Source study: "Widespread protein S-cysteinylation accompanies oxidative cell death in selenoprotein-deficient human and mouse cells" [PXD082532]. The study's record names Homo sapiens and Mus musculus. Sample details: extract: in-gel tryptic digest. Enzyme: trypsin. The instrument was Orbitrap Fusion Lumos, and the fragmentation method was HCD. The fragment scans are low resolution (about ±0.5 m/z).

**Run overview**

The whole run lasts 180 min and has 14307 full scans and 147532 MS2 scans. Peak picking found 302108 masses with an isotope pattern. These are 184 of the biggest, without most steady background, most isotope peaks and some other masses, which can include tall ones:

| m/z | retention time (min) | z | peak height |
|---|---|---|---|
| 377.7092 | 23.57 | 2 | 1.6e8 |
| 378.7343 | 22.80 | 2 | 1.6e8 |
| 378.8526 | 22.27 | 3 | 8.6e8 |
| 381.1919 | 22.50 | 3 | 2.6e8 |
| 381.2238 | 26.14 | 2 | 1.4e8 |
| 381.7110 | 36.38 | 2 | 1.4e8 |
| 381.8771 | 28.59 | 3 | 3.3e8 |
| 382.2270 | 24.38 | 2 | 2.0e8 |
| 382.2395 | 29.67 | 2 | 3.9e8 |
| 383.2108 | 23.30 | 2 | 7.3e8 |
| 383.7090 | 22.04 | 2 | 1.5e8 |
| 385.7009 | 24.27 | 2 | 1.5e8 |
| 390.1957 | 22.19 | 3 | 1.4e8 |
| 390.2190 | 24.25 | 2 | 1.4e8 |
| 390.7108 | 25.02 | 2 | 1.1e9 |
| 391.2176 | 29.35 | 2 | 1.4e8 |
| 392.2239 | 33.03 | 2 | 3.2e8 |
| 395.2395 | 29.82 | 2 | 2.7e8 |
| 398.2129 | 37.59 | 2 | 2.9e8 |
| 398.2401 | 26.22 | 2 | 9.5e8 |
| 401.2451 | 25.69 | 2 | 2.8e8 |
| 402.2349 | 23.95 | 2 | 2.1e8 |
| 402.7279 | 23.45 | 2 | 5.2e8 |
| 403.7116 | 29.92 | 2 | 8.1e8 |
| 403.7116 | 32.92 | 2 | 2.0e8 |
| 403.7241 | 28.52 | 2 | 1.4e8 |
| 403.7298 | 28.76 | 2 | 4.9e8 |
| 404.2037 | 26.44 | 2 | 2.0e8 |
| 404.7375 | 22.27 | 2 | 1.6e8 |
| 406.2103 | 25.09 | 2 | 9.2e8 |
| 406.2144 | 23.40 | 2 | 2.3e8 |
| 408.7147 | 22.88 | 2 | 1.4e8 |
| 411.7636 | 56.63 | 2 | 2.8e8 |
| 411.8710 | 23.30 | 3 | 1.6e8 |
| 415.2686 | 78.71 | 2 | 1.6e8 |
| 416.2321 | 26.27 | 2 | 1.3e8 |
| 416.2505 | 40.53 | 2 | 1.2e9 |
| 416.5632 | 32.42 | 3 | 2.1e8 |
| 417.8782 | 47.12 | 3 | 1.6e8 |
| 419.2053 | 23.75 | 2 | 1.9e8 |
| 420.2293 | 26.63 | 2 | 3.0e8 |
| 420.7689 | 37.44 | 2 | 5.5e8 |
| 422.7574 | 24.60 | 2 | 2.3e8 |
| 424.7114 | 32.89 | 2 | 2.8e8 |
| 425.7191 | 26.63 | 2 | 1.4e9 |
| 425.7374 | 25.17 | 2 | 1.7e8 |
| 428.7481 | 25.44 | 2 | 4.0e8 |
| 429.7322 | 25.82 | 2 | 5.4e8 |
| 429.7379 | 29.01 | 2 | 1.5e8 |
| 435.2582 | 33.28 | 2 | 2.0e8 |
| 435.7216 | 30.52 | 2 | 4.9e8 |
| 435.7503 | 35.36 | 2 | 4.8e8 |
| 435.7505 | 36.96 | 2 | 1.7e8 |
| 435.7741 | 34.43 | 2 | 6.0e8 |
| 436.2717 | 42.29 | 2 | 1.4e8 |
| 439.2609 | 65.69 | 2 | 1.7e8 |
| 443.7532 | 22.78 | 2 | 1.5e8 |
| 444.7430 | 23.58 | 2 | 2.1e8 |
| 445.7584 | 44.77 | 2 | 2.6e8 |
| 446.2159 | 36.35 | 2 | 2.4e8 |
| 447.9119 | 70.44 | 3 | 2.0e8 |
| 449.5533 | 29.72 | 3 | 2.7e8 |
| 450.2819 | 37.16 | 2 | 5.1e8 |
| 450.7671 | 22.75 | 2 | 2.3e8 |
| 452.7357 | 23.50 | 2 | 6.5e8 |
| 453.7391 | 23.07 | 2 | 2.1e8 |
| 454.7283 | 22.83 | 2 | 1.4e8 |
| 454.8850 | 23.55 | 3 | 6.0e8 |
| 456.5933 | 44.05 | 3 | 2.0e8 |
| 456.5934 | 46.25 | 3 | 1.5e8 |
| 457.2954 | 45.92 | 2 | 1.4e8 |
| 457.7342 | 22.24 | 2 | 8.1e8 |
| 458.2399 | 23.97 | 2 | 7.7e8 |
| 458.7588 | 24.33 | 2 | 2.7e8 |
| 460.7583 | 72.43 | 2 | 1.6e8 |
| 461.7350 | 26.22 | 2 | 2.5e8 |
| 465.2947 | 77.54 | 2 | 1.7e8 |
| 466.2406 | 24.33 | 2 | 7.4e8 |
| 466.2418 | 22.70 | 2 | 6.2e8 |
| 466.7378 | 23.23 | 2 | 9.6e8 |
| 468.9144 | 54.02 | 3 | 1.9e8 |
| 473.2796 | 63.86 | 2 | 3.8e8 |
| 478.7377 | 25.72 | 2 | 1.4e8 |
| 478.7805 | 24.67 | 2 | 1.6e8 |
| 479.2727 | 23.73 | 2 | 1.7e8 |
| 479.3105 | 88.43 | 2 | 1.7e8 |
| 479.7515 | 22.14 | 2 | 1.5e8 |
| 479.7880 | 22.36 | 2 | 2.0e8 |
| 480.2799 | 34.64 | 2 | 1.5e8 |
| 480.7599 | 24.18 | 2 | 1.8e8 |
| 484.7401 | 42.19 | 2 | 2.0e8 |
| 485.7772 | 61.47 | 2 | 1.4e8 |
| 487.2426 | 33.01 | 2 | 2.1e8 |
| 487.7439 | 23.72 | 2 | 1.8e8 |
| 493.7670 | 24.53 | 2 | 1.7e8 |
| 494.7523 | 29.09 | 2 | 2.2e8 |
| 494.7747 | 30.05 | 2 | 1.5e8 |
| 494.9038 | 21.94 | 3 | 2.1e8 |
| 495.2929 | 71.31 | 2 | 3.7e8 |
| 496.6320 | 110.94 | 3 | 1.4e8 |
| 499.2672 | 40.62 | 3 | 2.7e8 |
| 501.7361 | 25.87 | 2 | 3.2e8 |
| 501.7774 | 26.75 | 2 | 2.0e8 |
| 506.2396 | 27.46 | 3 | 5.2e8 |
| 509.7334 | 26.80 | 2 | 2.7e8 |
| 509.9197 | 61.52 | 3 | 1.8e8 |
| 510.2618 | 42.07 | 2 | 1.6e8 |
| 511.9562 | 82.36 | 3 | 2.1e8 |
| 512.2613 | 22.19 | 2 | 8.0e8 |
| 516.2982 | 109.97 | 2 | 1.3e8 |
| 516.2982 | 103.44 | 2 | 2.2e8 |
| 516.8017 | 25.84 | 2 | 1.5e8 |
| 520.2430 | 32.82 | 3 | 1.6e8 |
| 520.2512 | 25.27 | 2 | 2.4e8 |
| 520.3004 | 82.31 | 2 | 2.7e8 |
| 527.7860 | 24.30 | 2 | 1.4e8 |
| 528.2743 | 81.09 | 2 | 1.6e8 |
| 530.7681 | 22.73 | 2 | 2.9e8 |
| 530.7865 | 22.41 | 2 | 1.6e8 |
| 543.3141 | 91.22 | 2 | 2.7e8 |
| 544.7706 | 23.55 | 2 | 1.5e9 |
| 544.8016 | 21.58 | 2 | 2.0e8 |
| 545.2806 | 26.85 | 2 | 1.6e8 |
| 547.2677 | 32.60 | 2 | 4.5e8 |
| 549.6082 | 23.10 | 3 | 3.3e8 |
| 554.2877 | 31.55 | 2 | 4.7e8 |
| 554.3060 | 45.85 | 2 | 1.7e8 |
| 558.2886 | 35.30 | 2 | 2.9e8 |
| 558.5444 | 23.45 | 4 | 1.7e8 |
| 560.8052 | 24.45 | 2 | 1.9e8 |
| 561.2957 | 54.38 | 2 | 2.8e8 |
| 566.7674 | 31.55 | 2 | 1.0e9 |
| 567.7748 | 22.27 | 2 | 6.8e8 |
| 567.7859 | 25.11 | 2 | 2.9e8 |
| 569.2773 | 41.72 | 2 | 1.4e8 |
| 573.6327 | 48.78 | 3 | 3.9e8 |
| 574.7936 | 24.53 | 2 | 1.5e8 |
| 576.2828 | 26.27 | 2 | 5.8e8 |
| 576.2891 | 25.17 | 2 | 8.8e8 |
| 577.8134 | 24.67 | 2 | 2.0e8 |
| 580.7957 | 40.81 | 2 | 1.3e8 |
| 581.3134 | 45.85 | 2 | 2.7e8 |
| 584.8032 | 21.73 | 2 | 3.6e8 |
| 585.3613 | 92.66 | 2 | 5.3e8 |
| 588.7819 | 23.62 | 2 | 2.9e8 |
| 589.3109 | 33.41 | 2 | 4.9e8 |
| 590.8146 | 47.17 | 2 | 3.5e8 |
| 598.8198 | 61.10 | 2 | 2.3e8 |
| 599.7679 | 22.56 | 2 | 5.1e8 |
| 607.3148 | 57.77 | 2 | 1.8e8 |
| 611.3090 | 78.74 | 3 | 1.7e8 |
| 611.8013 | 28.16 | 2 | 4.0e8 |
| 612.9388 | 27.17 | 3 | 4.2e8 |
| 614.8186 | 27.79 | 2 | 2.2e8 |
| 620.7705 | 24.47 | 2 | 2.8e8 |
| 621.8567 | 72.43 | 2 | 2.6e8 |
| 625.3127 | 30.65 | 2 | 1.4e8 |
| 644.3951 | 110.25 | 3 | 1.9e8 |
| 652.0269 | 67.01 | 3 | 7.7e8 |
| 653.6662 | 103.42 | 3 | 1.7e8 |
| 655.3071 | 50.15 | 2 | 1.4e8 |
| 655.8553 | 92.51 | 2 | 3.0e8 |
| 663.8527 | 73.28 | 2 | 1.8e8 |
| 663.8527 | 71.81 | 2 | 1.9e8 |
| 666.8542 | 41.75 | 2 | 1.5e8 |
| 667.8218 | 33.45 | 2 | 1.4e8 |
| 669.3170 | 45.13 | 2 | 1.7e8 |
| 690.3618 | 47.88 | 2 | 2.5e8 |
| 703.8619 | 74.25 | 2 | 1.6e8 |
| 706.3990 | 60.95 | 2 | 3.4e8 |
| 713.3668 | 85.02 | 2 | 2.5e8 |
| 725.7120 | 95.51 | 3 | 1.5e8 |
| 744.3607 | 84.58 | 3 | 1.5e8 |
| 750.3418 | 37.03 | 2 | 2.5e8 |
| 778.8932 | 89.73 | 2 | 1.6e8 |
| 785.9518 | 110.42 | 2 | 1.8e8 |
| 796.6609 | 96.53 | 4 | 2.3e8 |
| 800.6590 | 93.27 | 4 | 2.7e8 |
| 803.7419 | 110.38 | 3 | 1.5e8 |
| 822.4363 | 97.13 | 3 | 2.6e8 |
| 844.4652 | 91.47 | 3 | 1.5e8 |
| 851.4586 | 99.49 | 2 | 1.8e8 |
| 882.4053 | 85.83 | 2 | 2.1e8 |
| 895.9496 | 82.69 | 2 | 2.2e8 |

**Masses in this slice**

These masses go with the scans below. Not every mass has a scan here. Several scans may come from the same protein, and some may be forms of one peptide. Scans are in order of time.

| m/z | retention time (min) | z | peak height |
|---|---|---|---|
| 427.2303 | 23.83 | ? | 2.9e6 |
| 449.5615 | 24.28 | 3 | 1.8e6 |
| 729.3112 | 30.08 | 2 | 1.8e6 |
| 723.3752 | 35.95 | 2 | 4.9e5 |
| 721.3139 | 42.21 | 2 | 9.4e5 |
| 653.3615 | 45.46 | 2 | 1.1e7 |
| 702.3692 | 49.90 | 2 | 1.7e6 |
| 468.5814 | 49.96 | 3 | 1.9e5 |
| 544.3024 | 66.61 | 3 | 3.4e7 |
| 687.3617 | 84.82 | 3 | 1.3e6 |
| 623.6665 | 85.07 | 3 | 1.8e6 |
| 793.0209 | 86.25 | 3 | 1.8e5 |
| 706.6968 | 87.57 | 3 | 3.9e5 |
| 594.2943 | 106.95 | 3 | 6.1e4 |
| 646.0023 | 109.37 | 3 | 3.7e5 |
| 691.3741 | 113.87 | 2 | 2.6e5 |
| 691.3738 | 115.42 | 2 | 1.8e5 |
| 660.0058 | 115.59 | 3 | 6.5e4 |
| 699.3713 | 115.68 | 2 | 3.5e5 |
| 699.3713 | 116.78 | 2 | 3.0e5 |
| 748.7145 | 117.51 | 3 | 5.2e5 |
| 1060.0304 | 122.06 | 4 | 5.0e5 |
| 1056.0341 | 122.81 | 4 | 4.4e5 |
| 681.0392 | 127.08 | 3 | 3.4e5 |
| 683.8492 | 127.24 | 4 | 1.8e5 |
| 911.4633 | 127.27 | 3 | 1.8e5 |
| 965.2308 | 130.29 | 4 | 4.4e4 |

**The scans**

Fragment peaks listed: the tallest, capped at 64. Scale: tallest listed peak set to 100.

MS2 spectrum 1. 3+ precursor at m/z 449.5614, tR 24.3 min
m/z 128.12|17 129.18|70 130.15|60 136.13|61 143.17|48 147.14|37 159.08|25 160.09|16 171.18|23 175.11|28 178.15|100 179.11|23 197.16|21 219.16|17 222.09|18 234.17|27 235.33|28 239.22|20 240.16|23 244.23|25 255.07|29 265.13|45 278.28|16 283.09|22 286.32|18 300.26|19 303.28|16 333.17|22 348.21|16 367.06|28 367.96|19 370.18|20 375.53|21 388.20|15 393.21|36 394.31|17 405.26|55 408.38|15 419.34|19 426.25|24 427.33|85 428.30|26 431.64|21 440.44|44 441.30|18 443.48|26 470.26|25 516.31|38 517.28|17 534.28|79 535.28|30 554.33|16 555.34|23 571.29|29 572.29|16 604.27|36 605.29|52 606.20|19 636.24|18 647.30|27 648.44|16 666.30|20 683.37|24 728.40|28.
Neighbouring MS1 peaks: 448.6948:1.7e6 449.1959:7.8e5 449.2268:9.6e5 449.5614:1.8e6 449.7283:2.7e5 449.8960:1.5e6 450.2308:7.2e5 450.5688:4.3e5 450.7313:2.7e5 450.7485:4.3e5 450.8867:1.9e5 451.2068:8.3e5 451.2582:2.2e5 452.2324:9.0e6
Assignment: QKWEQIEGNSK
Match probability: 99%
Close rivals: none
Source protein: Polypeptide N-acetylgalactosaminyltransferase 2 (GALNT2, Q10471, Homo sapiens)
Ions assigned: 147.14 [y1], 234.17 [y2], 348.21 [y3], 405.26 [y4], 534.28 [y5], 647.30 [y6], 239.22 [b2-H2O], 240.16 [b2-NH3], 426.25 [b3-NH3], 554.33 [b4-H2O], 129.18 [b2^2 or y1-H2O], 388.20 [y7^2 or y4-NH3], 159.08 [Imm-W], 535.28 [y5+i]

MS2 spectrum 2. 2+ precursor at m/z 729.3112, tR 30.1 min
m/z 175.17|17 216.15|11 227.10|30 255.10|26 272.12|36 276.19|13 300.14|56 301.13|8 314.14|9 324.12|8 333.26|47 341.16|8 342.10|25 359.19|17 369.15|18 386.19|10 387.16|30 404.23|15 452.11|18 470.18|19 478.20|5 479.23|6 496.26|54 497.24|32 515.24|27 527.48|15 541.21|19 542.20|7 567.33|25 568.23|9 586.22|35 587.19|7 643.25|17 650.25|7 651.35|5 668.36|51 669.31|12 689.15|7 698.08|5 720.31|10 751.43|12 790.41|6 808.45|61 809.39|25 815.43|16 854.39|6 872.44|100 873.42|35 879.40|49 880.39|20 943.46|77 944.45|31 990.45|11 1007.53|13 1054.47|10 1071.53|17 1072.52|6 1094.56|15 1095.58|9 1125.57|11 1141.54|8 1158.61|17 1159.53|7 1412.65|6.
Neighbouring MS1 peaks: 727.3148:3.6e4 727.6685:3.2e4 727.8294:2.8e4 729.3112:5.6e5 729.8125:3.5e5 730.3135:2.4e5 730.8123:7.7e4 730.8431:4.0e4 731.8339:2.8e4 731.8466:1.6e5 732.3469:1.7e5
Assignment: C(nem)ASQAGM(ox)TAYGTR
Match probability: 99%
Close rivals: none
Source protein: Calponin-3 (CNN3, Q15417, Homo sapiens)
Ions assigned: 175.17 [y1], 276.19 [y2], 333.26 [y3], 496.26 [y4], 567.33 [y5], 668.36 [y6], 815.43 [y7], 872.44 [y8], 943.46 [y9], 1071.53 [y10], 1158.61 [y11], 300.14 [b2], 387.16 [b3], 515.24 [b4], 586.22 [b5], 643.25 [b6], 790.41 [b7], 1125.57 [b10], 478.20 [y4-H2O], 479.23 [y4-NH3], 650.25 [y6-H2O], 854.39 [y8-H2O], 1054.47 [y10-NH3], 527.48 [y10-H2O^2], 1141.54 [y11-NH3], 369.15 [b3-H2O], 272.12 [a2], 359.19 [a3], 720.31 [prec-H2O^2], 587.19 [b5+i], 669.31 [y6+i], 873.42 [y8+i], 944.45 [y9+i], 1072.52 [y10+i], 1159.53 [y11+i]

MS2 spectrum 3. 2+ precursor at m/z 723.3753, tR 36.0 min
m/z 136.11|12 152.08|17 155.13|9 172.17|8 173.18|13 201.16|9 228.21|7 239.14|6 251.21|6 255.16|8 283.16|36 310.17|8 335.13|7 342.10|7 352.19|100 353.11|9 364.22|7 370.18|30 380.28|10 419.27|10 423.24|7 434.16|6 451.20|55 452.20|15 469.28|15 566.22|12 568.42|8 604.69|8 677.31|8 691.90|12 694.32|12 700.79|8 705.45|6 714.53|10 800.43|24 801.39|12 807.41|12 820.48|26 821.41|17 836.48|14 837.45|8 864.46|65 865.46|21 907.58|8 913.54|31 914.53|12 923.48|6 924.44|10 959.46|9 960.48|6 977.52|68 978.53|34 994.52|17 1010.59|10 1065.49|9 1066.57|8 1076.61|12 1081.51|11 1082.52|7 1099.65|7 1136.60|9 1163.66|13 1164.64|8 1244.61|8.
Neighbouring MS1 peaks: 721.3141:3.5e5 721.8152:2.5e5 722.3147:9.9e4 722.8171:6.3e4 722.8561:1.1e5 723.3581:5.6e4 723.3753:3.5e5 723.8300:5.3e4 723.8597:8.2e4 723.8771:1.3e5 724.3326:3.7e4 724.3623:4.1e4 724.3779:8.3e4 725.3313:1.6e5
Assignment: (+26)-AGQSVIGLQM(ox)GTNK
Match probability: 90%
Close rivals: none
Source protein: Calponin-3 (CNN3, Q15417, Homo sapiens)
Ions assigned: 419.27 [y4], 566.22 [y5], 694.32 [y6], 807.41 [y7], 864.46 [y8], 977.52 [y9], 1076.61 [y10], 1163.66 [y11], 155.13 [b2], 283.16 [b3], 370.18 [b4], 469.28 [b5], 677.31 [y6-NH3], 959.46 [y9-H2O], 352.19 [b4-H2O], 451.20 [b5-H2O], 1010.59 [b10-NH3], 255.16 [a3], 342.10 [a4], 714.53 [prec-H2O^2], 865.46 [y8+i], 978.53 [y9+i], 1164.64 [y11+i]

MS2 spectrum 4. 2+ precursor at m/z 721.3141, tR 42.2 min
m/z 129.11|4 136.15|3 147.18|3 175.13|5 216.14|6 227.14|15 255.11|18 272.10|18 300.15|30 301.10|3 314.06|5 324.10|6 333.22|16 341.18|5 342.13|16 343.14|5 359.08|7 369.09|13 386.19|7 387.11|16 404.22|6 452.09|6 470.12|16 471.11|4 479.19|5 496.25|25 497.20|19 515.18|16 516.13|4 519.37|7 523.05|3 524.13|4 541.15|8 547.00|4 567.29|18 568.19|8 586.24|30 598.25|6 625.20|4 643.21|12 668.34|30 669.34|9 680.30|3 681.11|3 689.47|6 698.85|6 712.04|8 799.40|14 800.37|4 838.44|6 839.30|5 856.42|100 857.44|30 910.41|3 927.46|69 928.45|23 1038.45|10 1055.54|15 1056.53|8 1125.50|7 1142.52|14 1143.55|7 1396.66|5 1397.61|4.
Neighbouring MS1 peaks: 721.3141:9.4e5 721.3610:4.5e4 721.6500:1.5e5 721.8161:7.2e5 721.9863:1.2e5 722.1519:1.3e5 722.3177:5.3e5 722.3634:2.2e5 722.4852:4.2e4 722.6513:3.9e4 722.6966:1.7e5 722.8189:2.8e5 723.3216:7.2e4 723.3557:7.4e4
Relative to scan 2, the neutral mass is about 15.99 Da lighter. Shared peaks include that scan's b4, b5, b6, y1, y3, y4, y5 and y6. Shifted by that mass: that scan's y7 to 799.40, y8 to 856.42, y9 to 927.46, y10 to 1055.54, y11 to 1142.52.
Assignment: C(nem)ASQAGMTAYGTR
Match probability: 99%
Close rivals: none
Source protein: Calponin-3 (CNN3, Q15417, Homo sapiens)
Ions assigned: 175.13 [y1], 333.22 [y3], 496.25 [y4], 567.29 [y5], 668.34 [y6], 799.40 [y7], 856.42 [y8], 927.46 [y9], 1055.54 [y10], 1142.52 [y11], 300.15 [b2], 387.11 [b3], 515.18 [b4], 586.24 [b5], 643.21 [b6], 479.19 [y4-NH3], 838.44 [y8-H2O], 910.41 [y9-NH3], 1038.45 [y10-NH3], 1125.50 [y11-NH3], 598.25 [y12-H2O^2], 369.09 [b3-H2O], 625.20 [b6-H2O], 272.10 [a2], 359.08 [a3], 136.15 [Imm-Y], 516.13 [b4+i], 669.34 [y6+i], 800.37 [y7+i], 857.44 [y8+i], 928.45 [y9+i], 1056.53 [y10+i], 1143.55 [y11+i]

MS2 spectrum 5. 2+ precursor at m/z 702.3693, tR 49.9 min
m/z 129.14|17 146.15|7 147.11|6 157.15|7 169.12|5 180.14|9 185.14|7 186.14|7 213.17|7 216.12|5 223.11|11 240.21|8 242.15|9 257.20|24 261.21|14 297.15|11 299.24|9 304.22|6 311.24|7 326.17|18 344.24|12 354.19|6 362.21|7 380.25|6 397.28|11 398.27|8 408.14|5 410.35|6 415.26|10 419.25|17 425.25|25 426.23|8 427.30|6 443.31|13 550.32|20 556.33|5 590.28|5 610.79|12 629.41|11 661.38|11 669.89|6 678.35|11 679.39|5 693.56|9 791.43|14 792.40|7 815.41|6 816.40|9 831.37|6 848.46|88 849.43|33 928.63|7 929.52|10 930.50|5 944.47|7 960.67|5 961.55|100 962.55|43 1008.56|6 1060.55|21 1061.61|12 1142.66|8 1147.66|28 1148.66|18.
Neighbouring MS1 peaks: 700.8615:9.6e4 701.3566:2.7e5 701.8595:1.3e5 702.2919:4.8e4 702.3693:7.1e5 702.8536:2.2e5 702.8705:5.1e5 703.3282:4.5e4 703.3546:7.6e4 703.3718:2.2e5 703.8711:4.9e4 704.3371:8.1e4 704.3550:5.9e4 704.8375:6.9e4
Assignment: AGQSVIGLQMGTNK
Match probability: 99%
Close rivals: none
Source protein: Calponin-3 (CNN3, Q15417, Homo sapiens)
Ions assigned: 147.11 [y1], 261.21 [y2], 362.21 [y3], 419.25 [y4], 550.32 [y5], 678.35 [y6], 791.43 [y7], 848.46 [y8], 961.55 [y9], 1060.55 [y10], 1147.66 [y11], 129.14 [b2], 257.20 [b3], 344.24 [b4], 443.31 [b5], 556.33 [b6], 661.38 [y6-NH3], 831.37 [y8-NH3], 944.47 [y9-NH3], 240.21 [b3-NH3], 326.17 [b4-H2O], 425.25 [b5-H2O], 415.26 [a5], 693.56 [prec-H2O^2], 679.39 [y6+i], 792.40 [y7+i], 849.43 [y8+i], 962.55 [y9+i], 1061.61 [y10+i], 1148.66 [y11+i]

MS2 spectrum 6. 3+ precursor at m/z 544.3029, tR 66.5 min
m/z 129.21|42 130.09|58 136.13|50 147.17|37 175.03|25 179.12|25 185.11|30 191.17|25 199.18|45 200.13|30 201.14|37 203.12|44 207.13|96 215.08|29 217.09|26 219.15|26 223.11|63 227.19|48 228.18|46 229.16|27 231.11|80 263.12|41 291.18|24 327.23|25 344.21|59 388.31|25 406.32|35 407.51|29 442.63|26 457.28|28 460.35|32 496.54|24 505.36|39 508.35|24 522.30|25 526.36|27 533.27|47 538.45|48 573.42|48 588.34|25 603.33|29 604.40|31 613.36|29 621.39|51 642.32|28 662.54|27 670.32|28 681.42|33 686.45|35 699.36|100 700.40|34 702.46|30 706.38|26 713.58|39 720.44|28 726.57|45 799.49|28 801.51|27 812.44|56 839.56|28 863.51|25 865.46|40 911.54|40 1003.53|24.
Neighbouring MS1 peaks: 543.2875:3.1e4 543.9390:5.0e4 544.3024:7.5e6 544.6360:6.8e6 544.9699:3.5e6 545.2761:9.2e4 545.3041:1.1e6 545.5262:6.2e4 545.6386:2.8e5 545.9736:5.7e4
Assignment: EWPLEGAKVYLGIR
Match probability: 65%
Close rivals: something else - 35%
Source protein: Arf-GAP with Rho-GAP domain, ANK repeat and PH domain-containing protein 3 (ARAP3, Q8WWN8, Homo sapiens), if the peptide is right
Ions assigned: 175.03 [y1], 621.39 [y5], 720.44 [y6], 460.35 [y8^2], 526.36 [b4], 911.54 [b8], 327.23 [y3-H2O], 603.33 [y5-H2O], 702.46 [y6-H2O], 508.35 [b4-H2O], 538.45 [prec-H2O^3], 136.13 [Imm-Y]

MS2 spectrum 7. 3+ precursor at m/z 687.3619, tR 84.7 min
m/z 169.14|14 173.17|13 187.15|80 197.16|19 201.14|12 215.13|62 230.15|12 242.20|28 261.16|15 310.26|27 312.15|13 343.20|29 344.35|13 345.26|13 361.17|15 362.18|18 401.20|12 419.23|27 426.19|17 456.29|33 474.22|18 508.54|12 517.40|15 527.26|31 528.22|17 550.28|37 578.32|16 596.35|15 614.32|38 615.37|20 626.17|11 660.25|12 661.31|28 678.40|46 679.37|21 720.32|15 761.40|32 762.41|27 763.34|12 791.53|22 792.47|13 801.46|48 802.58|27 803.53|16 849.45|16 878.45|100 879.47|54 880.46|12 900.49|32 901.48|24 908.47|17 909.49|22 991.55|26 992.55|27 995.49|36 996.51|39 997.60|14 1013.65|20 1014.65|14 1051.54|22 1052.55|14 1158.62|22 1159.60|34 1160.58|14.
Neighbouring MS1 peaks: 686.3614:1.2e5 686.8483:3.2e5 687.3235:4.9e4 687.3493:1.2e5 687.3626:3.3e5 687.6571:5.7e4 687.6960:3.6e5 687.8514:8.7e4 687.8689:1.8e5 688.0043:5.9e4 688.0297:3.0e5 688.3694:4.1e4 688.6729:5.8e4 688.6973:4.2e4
Assignment: LTLQPVDNSTISLQMGTNK
Match probability: 99%
Close rivals: none
Source protein: Calponin-3 (CNN3, Q15417, Homo sapiens)
Ions assigned: 261.16 [y2], 362.18 [y3], 419.23 [y4], 550.28 [y5], 678.40 [y6], 791.53 [y7], 878.45 [y8], 991.55 [y9], 215.13 [b2], 456.29 [b4], 900.49 [b17^2], 401.20 [y4-H2O], 661.31 [y6-NH3], 197.16 [b2-H2O], 310.26 [b3-H2O], 1051.54 [b10-H2O], 187.15 [a2], 679.37 [y6+i], 792.47 [y7+i], 879.47 [y8+i], 1052.55 [b10-H2O+i]

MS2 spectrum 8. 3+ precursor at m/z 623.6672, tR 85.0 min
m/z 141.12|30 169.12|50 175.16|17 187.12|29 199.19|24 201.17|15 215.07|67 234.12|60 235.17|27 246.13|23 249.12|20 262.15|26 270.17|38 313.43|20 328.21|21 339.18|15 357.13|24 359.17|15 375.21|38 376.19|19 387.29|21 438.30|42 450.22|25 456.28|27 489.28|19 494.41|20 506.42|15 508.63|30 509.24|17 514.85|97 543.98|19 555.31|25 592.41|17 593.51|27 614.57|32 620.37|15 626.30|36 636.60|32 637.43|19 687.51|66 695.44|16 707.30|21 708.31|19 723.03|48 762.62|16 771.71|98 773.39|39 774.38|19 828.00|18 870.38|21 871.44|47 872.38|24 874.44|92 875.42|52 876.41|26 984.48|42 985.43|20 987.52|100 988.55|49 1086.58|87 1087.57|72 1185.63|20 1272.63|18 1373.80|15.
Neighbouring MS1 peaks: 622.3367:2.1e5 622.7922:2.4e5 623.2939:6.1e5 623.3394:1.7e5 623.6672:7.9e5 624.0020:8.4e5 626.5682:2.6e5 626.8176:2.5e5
Assignment: VDLPATSVVITFHNEAR
Match probability: 99%
Close rivals: none
Source protein: Polypeptide N-acetylgalactosaminyltransferase 2 (GALNT2, Q10471, Homo sapiens)
Ions assigned: 175.16 [y1], 246.13 [y2], 375.21 [y3], 489.28 [y4], 626.30 [y5], 773.39 [y6], 387.29 [y6^2], 874.44 [y7], 987.52 [y8], 494.41 [y8^2], 1086.58 [y9], 543.98 [y9^2], 1185.63 [y10], 593.51 [y10^2], 1272.63 [y11], 636.60 [y11^2], 1373.80 [y12], 687.51 [y12^2], 723.03 [y13^2], 771.71 [y14^2], 514.85 [y14^3], 828.00 [y15^2], 215.07 [b2], 328.21 [b3], 762.62 [y14-H2O^2], 187.12 [a2], 774.38 [y6+i], 875.42 [y7+i], 988.55 [y8+i], 1087.57 [y9+i]

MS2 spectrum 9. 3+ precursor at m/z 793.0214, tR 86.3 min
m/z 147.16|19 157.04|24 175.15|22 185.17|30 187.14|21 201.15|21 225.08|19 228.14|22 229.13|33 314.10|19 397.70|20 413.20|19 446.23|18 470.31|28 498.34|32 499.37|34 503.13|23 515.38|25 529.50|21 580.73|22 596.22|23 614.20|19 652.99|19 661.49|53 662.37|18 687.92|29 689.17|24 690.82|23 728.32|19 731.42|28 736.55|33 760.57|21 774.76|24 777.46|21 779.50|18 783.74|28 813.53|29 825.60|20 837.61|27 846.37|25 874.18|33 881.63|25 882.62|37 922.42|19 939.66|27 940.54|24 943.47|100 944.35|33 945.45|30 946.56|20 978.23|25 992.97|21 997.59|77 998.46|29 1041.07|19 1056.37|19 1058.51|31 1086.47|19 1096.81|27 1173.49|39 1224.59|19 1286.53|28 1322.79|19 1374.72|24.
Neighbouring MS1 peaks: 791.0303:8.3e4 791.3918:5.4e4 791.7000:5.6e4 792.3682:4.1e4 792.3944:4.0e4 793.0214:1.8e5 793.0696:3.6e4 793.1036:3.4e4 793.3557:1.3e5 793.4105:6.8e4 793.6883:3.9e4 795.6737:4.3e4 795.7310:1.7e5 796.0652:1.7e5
Assignment: VQTDAFVSNELDDPDDLQC(nem)K
Match probability: 99%
Close rivals: none
Source protein: Translation initiation factor eIF2B subunit delta (EIF2B4, Q9UI10, Homo sapiens)
Ions assigned: 147.16 [y1], 503.13 [y3], 731.42 [y5], 846.37 [y6], 943.47 [y7], 1058.51 [y8], 1173.49 [y9], 1286.53 [y10], 228.14 [b2], 515.38 [b5], 881.63 [b16^2], 498.34 [b5-NH3], 992.97 [b18-H2O^2], 944.35 [y7+i]

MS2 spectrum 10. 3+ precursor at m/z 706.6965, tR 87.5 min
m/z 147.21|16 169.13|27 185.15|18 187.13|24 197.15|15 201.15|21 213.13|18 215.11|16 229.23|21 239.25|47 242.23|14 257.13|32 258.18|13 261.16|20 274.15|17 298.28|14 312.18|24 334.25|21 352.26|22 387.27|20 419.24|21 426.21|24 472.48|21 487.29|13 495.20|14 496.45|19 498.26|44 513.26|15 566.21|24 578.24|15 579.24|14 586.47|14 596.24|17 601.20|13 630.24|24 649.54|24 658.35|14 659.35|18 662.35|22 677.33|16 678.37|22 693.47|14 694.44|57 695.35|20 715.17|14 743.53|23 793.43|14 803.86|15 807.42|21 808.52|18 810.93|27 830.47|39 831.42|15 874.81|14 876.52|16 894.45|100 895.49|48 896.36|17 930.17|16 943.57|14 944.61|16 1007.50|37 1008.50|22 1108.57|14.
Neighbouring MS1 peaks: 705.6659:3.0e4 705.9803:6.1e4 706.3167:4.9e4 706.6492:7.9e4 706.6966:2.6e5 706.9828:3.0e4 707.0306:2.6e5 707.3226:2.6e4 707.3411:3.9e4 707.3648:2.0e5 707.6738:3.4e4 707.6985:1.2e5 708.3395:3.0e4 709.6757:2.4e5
Assignment: (ac)-LTLQPVDNSTISLQM(ox)GTNK
Match probability: 80%
Close rivals: something else - 20%
Source protein: Calponin-3 (CNN3, Q15417, Homo sapiens), if the peptide is right
Ions assigned: 147.21 [y1], 261.16 [y2], 419.24 [y4], 566.21 [y5], 807.42 [y7], 894.45 [y8], 1007.50 [y9], 1108.57 [y10], 810.93 [y15^2], 257.13 [b2], 498.26 [b4], 694.44 [b6], 352.26 [b3-H2O], 229.23 [a2], 677.33 [b6-NH3 or y6-NH3], 695.35 [b6+i], 895.49 [y8+i], 1008.50 [y9+i]

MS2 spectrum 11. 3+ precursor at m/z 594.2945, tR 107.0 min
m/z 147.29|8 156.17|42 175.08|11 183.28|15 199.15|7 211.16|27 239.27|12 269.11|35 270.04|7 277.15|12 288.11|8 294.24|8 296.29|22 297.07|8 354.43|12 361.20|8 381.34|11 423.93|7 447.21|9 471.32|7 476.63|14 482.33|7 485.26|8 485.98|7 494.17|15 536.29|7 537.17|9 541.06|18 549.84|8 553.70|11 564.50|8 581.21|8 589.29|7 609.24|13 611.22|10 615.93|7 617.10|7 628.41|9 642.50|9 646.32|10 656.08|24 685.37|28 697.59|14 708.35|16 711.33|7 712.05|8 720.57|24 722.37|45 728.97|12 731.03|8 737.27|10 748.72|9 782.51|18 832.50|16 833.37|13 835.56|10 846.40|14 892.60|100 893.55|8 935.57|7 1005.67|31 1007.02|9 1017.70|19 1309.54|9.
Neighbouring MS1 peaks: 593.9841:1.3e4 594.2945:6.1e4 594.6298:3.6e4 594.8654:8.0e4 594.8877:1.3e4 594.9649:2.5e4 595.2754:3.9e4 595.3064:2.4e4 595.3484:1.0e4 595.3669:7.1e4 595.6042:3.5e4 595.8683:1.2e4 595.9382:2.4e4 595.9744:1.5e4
Assignment: C(nem)LELVEHFGPNELR
Match probability: 99%
Close rivals: none
Source protein: FAST kinase domain-containing protein 4 (TBRG4, Q969Z0, Homo sapiens)
Ions assigned: 175.08 [y1], 288.11 [y2], 628.41 [y5], 685.37 [y6], 832.50 [y7], 485.26 [y8^2], 549.84 [y9^2], 656.08 [y11^2], 720.57 [y12^2], 471.32 [b3], 611.22 [y5-NH3], 711.33 [y12-H2O^2]

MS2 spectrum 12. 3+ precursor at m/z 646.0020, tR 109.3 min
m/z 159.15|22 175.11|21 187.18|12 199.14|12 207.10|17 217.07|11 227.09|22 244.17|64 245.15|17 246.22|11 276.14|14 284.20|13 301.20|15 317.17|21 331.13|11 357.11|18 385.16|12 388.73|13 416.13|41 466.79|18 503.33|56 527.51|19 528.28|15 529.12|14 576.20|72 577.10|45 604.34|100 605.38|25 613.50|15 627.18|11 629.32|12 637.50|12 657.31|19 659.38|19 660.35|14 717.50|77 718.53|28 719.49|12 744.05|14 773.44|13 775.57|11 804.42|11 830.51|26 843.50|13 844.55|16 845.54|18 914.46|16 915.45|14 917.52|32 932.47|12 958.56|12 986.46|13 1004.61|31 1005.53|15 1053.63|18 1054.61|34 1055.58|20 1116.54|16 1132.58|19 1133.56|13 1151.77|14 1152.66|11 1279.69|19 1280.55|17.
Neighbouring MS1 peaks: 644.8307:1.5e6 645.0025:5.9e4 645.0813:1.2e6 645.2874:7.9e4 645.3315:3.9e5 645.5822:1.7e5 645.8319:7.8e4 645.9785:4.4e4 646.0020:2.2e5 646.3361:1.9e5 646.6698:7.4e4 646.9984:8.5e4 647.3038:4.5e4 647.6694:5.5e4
Assignment: DQLGGWFQSSLLTSVAAR
Match probability: 99%
Close rivals: none
Source protein: Isoleucine--tRNA ligase, mitochondrial (IARS2, Q9NSE4, Homo sapiens)
Ions assigned: 175.11 [y1], 317.17 [y3], 416.13 [y4], 503.33 [y5], 604.34 [y6], 830.51 [y8], 917.52 [y9], 1004.61 [y10], 1132.58 [y11], 1279.69 [y12], 244.17 [b2], 357.11 [b3], 657.31 [b6], 804.42 [b7], 932.47 [b8], 227.09 [b2-NH3], 914.46 [b8-H2O], 629.32 [a6], 717.50 [y7 or b13^2], 159.15 [Imm-W], 605.38 [y6+i], 1005.53 [y10+i], 1133.56 [y11+i], 1280.55 [y12+i]

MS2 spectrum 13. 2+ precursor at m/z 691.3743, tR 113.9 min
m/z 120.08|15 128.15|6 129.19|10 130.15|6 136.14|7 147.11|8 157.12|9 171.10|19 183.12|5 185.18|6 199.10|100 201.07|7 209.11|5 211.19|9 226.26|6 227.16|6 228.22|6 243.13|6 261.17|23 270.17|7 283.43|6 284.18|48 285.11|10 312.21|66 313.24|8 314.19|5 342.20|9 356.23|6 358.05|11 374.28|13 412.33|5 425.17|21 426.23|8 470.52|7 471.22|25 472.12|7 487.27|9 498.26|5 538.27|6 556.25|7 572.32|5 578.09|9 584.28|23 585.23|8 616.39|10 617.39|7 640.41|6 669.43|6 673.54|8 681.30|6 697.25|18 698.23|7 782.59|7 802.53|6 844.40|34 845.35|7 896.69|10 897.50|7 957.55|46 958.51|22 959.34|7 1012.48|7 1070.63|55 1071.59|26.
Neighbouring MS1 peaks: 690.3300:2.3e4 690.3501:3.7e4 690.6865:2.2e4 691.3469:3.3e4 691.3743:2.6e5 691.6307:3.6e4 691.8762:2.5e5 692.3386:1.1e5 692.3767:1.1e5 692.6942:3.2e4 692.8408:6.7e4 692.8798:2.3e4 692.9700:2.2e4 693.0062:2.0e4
Assignment: (+26)-DGIILC(nem)ELINK
Match probability: 85%
Close rivals: something else - 15%
Source protein: Calponin-3 (CNN3, Q15417, Homo sapiens)
Ions assigned: 147.11 [y1], 261.17 [y2], 374.28 [y3], 487.27 [y4], 616.39 [y5], 844.40 [y6], 957.55 [y7], 1070.63 [y8], 199.10 [b2], 312.21 [b3], 425.17 [b4], 538.27 [b5], 129.19 [y1-H2O], 243.13 [y2-H2O], 356.23 [y3-H2O], 171.10 [a2], 284.18 [a3], 426.23 [b4+i], 845.35 [y6+i], 958.51 [y7+i], 1071.59 [y8+i]

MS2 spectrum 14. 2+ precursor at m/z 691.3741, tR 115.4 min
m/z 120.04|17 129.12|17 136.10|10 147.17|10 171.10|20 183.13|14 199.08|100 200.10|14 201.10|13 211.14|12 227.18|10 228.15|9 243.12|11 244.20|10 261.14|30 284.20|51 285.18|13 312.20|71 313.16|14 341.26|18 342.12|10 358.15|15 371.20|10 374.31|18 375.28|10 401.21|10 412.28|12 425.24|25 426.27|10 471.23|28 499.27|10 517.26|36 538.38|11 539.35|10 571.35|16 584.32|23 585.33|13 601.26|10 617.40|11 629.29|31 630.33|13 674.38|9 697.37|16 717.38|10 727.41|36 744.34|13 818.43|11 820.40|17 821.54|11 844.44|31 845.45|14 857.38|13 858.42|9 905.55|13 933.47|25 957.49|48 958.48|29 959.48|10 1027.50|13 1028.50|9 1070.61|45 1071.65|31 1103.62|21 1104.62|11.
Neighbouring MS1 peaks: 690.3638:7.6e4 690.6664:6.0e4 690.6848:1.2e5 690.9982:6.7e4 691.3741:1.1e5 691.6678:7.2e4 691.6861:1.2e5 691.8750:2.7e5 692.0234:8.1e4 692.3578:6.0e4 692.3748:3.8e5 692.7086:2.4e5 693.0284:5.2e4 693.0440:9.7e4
The same precursor as scan 13, but 2 min later. Recurring here: scan 13's b4, b5, y1, y2, y3, y6, y7 and y8.
Assignment: (+26)-DGIILC(nem)ELINK
Match probability: 85%
Close rivals: something else - 15%
Source protein: Calponin-3 (CNN3, Q15417, Homo sapiens)
Ions assigned: 147.17 [y1], 261.14 [y2], 374.31 [y3], 844.44 [y6], 957.49 [y7], 1070.61 [y8], 199.08 [b2], 312.20 [b3], 425.24 [b4], 538.38 [b5], 129.12 [y1-H2O], 243.12 [y2-H2O], 1103.62 [b9-H2O], 171.10 [a2], 284.20 [a3], 426.27 [b4+i], 845.45 [y6+i], 958.48 [y7+i], 1071.65 [y8+i], 1104.62 [b9-H2O+i]

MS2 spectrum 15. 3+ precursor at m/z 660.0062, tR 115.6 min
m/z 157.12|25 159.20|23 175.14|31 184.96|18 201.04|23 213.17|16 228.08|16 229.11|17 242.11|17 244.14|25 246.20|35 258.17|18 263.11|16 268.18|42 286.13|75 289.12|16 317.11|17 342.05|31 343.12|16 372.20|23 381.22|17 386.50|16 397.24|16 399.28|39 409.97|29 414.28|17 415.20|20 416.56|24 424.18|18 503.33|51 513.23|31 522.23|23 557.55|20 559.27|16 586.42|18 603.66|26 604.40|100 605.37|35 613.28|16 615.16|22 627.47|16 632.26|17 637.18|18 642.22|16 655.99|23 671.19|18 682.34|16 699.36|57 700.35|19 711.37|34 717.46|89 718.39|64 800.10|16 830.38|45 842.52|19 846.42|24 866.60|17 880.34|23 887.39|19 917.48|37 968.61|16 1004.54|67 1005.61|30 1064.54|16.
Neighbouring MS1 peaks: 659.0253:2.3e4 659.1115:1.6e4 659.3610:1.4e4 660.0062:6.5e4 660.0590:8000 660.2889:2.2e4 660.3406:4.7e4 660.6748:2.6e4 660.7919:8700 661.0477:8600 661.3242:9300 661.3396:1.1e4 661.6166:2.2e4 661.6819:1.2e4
Against scan 12, the neutral mass is about 42.01 Da heavier. Recurring here: scan 12's y1, y3, y5, y6, y8, y9 and y10. Moved by the same mass: that scan's b2 to 286.13, b3 to 399.28, b6 to 699.36, b7 to 846.42.
Assignment: (ac)-DQLGGWFQSSLLTSVAAR
Match probability: 80%
Close rivals: something else - 20%
Source protein: Isoleucine--tRNA ligase, mitochondrial (IARS2, Q9NSE4, Homo sapiens), if the peptide is right
Ions assigned: 175.14 [y1], 246.20 [y2], 317.11 [y3], 503.33 [y5], 604.40 [y6], 717.46 [y7], 830.38 [y8], 917.48 [y9], 1004.54 [y10], 286.13 [b2], 399.28 [b3], 513.23 [b5], 699.36 [b6], 846.42 [b7], 157.12 [y1-H2O], 381.22 [b3-H2O], 682.34 [b6-NH3], 522.23 [b9-H2O^2], 258.17 [a2], 159.20 [Imm-W], 605.37 [y6+i], 700.35 [b6+i], 1005.61 [y10+i]

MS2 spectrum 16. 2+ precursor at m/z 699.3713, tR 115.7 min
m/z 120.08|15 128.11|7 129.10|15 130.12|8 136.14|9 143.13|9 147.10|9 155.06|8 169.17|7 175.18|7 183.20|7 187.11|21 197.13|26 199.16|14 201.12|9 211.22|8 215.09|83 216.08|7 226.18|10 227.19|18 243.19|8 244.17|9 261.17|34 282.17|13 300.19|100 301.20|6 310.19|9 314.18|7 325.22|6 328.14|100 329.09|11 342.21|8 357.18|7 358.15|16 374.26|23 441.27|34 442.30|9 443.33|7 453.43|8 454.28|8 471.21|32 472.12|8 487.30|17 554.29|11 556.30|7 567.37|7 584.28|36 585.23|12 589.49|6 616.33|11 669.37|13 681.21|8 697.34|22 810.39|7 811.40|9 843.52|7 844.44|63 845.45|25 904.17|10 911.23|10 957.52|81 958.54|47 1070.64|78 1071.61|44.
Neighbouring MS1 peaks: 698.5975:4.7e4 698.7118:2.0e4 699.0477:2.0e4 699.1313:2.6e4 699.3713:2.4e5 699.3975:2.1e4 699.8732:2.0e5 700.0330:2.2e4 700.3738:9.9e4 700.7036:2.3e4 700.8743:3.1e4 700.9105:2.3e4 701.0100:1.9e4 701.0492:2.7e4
Compared with scan 13, this peptide measures about 15.99 Da heavier. Shared peaks include that scan's y1, y2, y3, y4, y5, y6, y7 and y8. Shifted by that mass: scan 13's b2 to 215.09, b3 to 328.14, b4 to 441.27, b5 to 554.29.
Assignment: (ac)-DGIILC(nem)ELINK
Match probability: 75%
Close rivals: something else - 25%
Source protein: Calponin-3 (CNN3, Q15417, Homo sapiens), if the peptide is right
Ions assigned: 147.10 [y1], 261.17 [y2], 374.26 [y3], 487.30 [y4], 616.33 [y5], 844.44 [y6], 957.52 [y7], 1070.64 [y8], 215.09 [b2], 328.14 [b3], 441.27 [b4], 554.29 [b5], 129.10 [y1-H2O], 243.19 [y2-H2O], 244.17 [y2-NH3], 357.18 [y3-NH3], 197.13 [b2-H2O], 310.19 [b3-H2O], 187.11 [a2], 300.19 [a3], 442.30 [b4+i], 845.45 [y6+i], 958.54 [y7+i], 1071.61 [y8+i]

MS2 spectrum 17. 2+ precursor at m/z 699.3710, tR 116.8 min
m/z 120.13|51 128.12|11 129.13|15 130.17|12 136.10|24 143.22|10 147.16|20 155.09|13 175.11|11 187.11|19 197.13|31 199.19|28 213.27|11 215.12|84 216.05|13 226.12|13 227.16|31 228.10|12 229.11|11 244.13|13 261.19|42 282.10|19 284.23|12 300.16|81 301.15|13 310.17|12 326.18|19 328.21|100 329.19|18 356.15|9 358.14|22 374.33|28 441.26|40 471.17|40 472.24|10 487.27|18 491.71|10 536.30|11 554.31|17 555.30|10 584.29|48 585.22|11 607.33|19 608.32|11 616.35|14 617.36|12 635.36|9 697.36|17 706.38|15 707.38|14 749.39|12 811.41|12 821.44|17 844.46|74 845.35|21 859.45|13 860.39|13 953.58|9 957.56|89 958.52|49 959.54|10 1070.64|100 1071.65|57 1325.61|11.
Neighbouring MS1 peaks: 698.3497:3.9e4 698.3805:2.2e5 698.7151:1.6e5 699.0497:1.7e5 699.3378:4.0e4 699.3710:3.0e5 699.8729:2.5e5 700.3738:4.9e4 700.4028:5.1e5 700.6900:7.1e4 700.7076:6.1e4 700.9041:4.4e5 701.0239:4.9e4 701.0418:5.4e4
Compared with scan 13, this peptide measures about 15.99 Da heavier. Shared peaks include that scan's y1, y2, y3, y4, y5, y6, y7 and y8. Moved by the same mass: scan 13's b2 to 215.12, b3 to 328.21, b4 to 441.26, b5 to 554.31.
Assignment: (ac)-DGIILC(nem)ELINK
Match probability: 70%
Close rivals: something else - 30%
Source protein: Calponin-3 (CNN3, Q15417, Homo sapiens), if the peptide is right
Ions assigned: 147.16 [y1], 261.19 [y2], 374.33 [y3], 487.27 [y4], 616.35 [y5], 844.46 [y6], 957.56 [y7], 1070.64 [y8], 215.12 [b2], 328.21 [b3], 441.26 [b4], 554.31 [b5], 129.13 [y1-H2O], 244.13 [y2-NH3], 197.13 [b2-H2O], 310.17 [b3-H2O], 187.11 [a2], 300.16 [a3], 845.35 [y6+i], 958.52 [y7+i], 1071.65 [y8+i]

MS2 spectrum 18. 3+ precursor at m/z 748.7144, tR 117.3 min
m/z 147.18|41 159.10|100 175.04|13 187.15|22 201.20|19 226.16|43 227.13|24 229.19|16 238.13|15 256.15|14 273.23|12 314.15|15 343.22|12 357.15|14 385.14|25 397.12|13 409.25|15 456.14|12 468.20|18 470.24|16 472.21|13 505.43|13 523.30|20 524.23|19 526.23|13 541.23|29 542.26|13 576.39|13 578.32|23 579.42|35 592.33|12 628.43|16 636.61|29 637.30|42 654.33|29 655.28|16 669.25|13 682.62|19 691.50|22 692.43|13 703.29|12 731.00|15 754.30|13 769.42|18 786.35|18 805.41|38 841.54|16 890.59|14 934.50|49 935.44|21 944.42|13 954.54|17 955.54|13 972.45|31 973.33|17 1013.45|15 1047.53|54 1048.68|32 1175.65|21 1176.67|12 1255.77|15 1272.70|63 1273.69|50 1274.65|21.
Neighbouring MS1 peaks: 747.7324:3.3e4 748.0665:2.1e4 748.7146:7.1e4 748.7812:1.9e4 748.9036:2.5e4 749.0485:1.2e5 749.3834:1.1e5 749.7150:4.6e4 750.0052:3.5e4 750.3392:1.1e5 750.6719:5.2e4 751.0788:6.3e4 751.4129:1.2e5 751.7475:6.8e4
Assignment: (ac)-VNESSLNWPQLENIGNFIK
Match probability: 70%
Close rivals: something else - 30%
Source protein: Calponin-3 (CNN3, Q15417, Homo sapiens), if the peptide is right
Ions assigned: 147.18 [y1], 578.32 [y5], 691.50 [y6], 805.41 [y7], 934.50 [y8], 1047.53 [y9], 1175.65 [y10], 1272.70 [y11], 637.30 [y11^2], 256.15 [b2], 385.14 [b3], 472.21 [b4], 786.35 [b7], 972.45 [b8], 579.42 [y10-H2O^2], 238.13 [b2-H2O], 541.23 [b5-H2O], 654.33 [b6-H2O], 526.23 [b9-H2O^2], 357.15 [a3], 944.42 [a8], 159.10 [Imm-W], 692.43 [y6+i], 935.44 [y8+i], 973.33 [b8+i], 1048.68 [y9+i], 1176.67 [y10+i], 1273.69 [y11+i]

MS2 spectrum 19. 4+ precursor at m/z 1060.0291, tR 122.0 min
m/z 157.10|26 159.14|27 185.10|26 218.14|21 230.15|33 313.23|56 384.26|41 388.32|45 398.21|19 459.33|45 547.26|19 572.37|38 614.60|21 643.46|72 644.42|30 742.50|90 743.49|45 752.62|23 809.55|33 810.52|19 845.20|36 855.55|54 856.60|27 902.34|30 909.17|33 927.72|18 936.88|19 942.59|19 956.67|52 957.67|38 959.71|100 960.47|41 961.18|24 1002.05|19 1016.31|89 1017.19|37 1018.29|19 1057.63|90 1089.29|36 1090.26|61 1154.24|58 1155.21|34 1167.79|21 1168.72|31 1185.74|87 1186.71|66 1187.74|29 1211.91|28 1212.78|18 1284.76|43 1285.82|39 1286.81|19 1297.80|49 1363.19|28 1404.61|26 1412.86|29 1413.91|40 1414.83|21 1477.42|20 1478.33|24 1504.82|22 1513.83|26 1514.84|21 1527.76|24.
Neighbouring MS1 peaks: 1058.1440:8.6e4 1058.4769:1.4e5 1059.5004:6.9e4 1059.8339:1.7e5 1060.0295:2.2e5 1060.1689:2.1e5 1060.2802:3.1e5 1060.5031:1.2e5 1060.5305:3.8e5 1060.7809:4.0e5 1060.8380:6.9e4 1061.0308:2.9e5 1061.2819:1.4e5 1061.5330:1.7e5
Assignment: AIQAYGM(ox)KPHDIFEANDLFEN(deam)GNMTQVQTTLVALAGLAK
Match probability: 50%
Close rivals: AIQAYGM(ox)KPHDIFEAN(deam)DLFENGNMTQVQTTLVALAGLAK - 25%; AIQAYGM(ox)KPHDIFEANDLFENGN(deam)MTQVQTTLVALAGLAK - 15%
The site of the modification is ambiguous.
Source protein: Calponin-3 (CNN3, Q15417, Homo sapiens)
Ions assigned (best match): 218.14 [y2], 388.32 [y4], 459.33 [y5], 230.15 [y5^2], 572.37 [y6], 643.46 [y7], 742.50 [y8], 855.55 [y9], 956.67 [y10], 1057.63 [y11], 1185.74 [y12], 1284.76 [y13], 1412.86 [y14], 1513.83 [y15], 185.10 [b2], 313.23 [b3], 384.26 [b4], 547.26 [b5], 809.55 [b14^2], 845.20 [b15^2], 959.71 [b17^2], 1016.31 [b18^2], 1154.24 [b20^2], 942.59 [b25^3], 1477.42 [b26^2], 1167.79 [y12-H2O], 1168.72 [y12-NH3], 157.10 [a2 or b3^2], 1211.91 [b21^2 or y33^3], 1404.61 [b25-NH3^2 or b25-H2O^2], 644.42 [y7+i], 743.49 [y8+i], 856.60 [y9+i], 957.67 [y10+i], 1186.71 [y12+i], 1285.82 [y13+i], 1514.84 [y15+i]

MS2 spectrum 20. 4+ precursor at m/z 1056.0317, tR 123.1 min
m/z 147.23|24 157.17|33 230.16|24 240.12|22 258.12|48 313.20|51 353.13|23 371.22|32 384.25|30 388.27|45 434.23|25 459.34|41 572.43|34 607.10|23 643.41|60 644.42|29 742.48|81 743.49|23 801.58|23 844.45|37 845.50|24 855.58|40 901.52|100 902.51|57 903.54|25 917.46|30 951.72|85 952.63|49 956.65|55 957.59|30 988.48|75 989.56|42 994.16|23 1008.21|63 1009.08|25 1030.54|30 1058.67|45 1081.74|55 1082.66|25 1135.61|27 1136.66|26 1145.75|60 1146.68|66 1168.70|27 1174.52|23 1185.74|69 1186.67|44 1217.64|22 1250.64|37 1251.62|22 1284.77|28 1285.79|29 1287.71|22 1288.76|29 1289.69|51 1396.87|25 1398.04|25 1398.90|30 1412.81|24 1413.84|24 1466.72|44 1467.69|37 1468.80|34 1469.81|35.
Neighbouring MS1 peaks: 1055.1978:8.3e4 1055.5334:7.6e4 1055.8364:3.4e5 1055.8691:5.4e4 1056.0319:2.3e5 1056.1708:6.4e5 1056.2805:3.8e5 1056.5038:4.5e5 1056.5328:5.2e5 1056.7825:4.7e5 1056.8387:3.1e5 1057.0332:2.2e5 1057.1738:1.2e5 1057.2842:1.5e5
Assignment: AIQAYGMKPHDIFEANDLFEN(deam)GNMTQVQTTLVALAGLAK
Match probability: 65%
Close rivals: AIQAYGMKPHDIFEANDLFENGN(deam)MTQVQTTLVALAGLAK - 15%; AIQAYGMKPHDIFEAN(deam)DLFENGNMTQVQTTLVALAGLAK - 10%; something else - 10%
The site of the modification is ambiguous.
Source protein: Calponin-3 (CNN3, Q15417, Homo sapiens)
Ions assigned (best match): 147.23 [y1], 388.27 [y4], 459.34 [y5], 230.16 [y5^2], 572.43 [y6], 643.41 [y7], 742.48 [y8], 855.58 [y9], 956.65 [y10], 1185.74 [y12], 1284.77 [y13], 1412.81 [y14], 1030.54 [y20^2], 313.20 [b3], 384.25 [b4], 607.10 [b11^2], 801.58 [b14^2], 951.72 [b17^2], 1008.21 [b18^2], 1081.74 [b19^2], 1168.70 [y12-NH3], 157.17 [a2], 644.42 [y7+i], 743.49 [y8+i], 957.59 [y10+i], 1186.67 [y12+i], 1413.84 [y14+i]

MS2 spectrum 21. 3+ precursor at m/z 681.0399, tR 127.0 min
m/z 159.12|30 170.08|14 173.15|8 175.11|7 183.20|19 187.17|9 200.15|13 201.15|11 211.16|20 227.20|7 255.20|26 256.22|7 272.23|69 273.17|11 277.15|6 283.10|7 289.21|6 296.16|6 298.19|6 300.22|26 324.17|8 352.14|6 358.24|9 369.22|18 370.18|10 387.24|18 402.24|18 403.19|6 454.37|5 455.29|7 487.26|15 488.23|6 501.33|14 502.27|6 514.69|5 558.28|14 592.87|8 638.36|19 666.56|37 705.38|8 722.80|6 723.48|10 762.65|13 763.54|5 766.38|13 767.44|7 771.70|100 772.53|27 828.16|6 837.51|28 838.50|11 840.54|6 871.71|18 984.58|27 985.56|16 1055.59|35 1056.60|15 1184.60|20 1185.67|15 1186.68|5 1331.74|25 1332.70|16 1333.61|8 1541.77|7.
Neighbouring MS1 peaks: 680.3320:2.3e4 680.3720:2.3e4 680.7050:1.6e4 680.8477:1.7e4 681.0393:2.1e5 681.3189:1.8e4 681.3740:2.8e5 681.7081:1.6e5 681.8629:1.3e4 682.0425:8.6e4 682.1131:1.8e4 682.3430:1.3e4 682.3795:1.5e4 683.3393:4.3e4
Assignment: WLSLPLFEAFAQHVLNR
Match probability: 99%
Close rivals: none
Source protein: FAST kinase domain-containing protein 4 (TBRG4, Q969Z0, Homo sapiens)
Ions assigned: 175.11 [y1], 289.21 [y2], 402.24 [y3], 501.33 [y4], 638.36 [y5], 766.38 [y6], 837.51 [y7], 984.58 [y8], 1055.59 [y9], 1184.60 [y10], 592.87 [y10^2], 1331.74 [y11], 666.56 [y11^2], 722.80 [y12^2], 1541.77 [y13], 771.70 [y13^2], 514.69 [y13^3], 828.16 [y14^2], 871.71 [y15^2], 300.22 [b2], 387.24 [b3], 369.22 [b3-H2O], 840.54 [b7-NH3], 272.23 [a2], 762.65 [y13-H2O^2 or b13-NH3^2], 159.12 [Imm-W], 403.19 [y3+i], 502.27 [y4+i], 767.44 [y6+i], 838.50 [y7+i], 985.56 [y8+i], 1056.60 [y9+i], 1185.67 [y10+i], 1332.70 [y11+i]

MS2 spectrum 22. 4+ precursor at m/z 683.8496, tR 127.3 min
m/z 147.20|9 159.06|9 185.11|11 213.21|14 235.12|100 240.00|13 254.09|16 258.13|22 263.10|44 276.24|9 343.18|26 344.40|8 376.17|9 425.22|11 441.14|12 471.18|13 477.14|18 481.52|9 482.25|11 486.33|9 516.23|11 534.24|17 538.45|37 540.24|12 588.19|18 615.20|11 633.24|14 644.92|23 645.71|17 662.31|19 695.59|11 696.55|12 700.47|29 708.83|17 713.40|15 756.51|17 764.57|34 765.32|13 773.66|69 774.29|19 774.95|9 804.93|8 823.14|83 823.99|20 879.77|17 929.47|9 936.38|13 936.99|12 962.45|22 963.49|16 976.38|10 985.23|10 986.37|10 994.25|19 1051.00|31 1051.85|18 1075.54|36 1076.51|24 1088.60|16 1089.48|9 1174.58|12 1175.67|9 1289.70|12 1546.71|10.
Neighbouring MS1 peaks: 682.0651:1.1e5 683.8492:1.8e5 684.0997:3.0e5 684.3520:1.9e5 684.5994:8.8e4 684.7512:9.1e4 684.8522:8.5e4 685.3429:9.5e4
Assignment: DFLTGVLDNLVEQNVLNWKEEEK
Match probability: 99%
Close rivals: none
Source protein: Caspase-4 (CASP4, P49662, Homo sapiens)
Ions assigned: 147.20 [y1], 276.24 [y2], 662.31 [y5], 962.45 [y7], 1075.54 [y8], 538.45 [y8^2], 1174.58 [y9], 644.92 [y10^2], 708.83 [y11^2], 773.66 [y12^2], 823.14 [y13^2], 879.77 [y14^2], 936.38 [y15^2], 994.25 [y16^2], 1051.00 [y17^2], 263.10 [b2], 376.17 [b3], 477.14 [b4], 633.24 [b6], 1088.60 [b10], 258.13 [y2-H2O], 764.57 [y12-H2O^2], 235.12 [a2], 534.24 [y4 or b5], 159.06 [Imm-W], 963.49 [y7+i], 1076.51 [y8+i], 1089.48 [b10+i], 1175.67 [y9+i]

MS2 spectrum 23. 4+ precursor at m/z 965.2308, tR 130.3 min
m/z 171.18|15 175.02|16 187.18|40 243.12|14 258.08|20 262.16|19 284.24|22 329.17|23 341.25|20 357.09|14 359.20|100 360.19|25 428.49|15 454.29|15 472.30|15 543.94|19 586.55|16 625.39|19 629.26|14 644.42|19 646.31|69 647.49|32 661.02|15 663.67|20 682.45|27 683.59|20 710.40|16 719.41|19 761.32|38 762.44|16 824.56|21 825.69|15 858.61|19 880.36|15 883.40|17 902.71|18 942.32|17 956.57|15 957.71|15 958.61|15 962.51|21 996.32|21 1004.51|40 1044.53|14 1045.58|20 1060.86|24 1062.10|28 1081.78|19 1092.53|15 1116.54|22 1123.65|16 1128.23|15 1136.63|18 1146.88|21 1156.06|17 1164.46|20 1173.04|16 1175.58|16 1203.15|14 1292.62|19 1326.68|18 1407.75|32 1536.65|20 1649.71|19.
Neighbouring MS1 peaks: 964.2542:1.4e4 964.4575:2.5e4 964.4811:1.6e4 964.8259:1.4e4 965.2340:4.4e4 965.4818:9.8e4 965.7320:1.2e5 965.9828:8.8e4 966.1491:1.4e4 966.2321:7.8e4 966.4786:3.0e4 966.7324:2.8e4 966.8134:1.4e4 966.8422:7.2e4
Assignment: VASVASTLETTFETISTLSGVDLENGTC(nem)SHPLIPDK
Match probability: 90%
Close rivals: none
Source protein: Isoleucine--tRNA ligase, mitochondrial (IARS2, Q9NSE4, Homo sapiens)
Ions assigned: 262.16 [y2], 359.20 [y3], 472.30 [y4], 682.45 [y6], 1292.62 [y11], 1060.86 [y19^2], 1081.78 [y29^3], 171.18 [b2], 258.08 [b3], 357.09 [b4], 858.61 [b9], 341.25 [y3-H2O], 1116.54 [y9-H2O], 360.19 [y3+i]

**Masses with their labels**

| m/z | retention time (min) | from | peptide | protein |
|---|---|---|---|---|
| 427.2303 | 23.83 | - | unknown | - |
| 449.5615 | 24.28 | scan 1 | QKWEQIEGNSK | GALNT2 |
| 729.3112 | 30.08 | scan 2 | C(nem)ASQAGM(ox)TAYGTR | CNN3 |
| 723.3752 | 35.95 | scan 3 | (+26)-AGQSVIGLQM(ox)GTNK | CNN3 |
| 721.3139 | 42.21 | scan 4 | C(nem)ASQAGMTAYGTR | CNN3 |
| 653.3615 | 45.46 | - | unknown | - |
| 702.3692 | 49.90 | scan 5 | AGQSVIGLQMGTNK | CNN3 |
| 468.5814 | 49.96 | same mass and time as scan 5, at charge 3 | AGQSVIGLQMGTNK | CNN3 |
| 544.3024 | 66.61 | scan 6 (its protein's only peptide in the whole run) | EWPLEGAKVYLGIR (uncertain) | ARAP3, if the peptide is right (rests on one peptide) |
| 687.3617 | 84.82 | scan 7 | LTLQPVDNSTISLQMGTNK | CNN3 |
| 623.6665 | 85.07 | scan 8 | VDLPATSVVITFHNEAR | GALNT2 |
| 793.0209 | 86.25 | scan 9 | VQTDAFVSNELDDPDDLQC(nem)K | EIF2B4 |
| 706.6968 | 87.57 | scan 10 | (ac)-LTLQPVDNSTISLQM(ox)GTNK (uncertain) | CNN3, if the peptide is right |
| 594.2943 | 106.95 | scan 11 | C(nem)LELVEHFGPNELR | TBRG4 |
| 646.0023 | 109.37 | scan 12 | DQLGGWFQSSLLTSVAAR | IARS2 |
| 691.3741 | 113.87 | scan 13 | (+26)-DGIILC(nem)ELINK | CNN3 |
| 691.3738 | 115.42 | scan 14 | (+26)-DGIILC(nem)ELINK | CNN3 |
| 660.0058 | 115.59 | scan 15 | (ac)-DQLGGWFQSSLLTSVAAR (uncertain) | IARS2, if the peptide is right |
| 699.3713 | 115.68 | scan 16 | (ac)-DGIILC(nem)ELINK (uncertain) | CNN3, if the peptide is right |
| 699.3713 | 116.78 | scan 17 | (ac)-DGIILC(nem)ELINK (uncertain) | CNN3, if the peptide is right |
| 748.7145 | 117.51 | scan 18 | (ac)-VNESSLNWPQLENIGNFIK (uncertain) | CNN3, if the peptide is right |
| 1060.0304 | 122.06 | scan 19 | AIQAYGM(ox)KPHDIFEANDLFEN(deam)GNMTQVQTTLVALAGLAK (site uncertain) | CNN3 |
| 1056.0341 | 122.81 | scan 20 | AIQAYGMKPHDIFEANDLFEN(deam)GNMTQVQTTLVALAGLAK (site uncertain) | CNN3 |
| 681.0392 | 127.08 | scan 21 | WLSLPLFEAFAQHVLNR | TBRG4 |
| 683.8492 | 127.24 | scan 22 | DFLTGVLDNLVEQNVLNWKEEEK | CASP4 |
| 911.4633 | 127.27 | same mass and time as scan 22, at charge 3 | DFLTGVLDNLVEQNVLNWKEEEK | CASP4 |
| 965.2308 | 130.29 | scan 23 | VASVASTLETTFETISTLSGVDLENGTC(nem)SHPLIPDK | IARS2 |

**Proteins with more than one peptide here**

- Scans 1 and 8: 2 peptides of Polypeptide N-acetylgalactosaminyltransferase 2 (GALNT2, Q10471, Homo sapiens). These scans cover residues 133-149 and 520-530 of its 571 residues.
- Scans 2, 3, 4, 5, 7, 13, 14, 19 and 20: 5 peptides of Calponin-3 (CNN3, Q15417, Homo sapiens). These scans cover residues 54-64, 92-130, 159-185 and 233-251 of its 329 residues. Scans 10, 16, 17 and 18 may belong here too.
- Scans 11 and 21: 2 peptides of FAST kinase domain-containing protein 4 (TBRG4, Q969Z0, Homo sapiens). These scans cover residues 246-259 and 344-360 of its 631 residues.
- Scans 12 and 23: 2 peptides of Isoleucine--tRNA ligase, mitochondrial (IARS2, Q9NSE4, Homo sapiens). These scans cover residues 337-372 and 626-643 of its 1012 residues. Scan 15 may belong here too.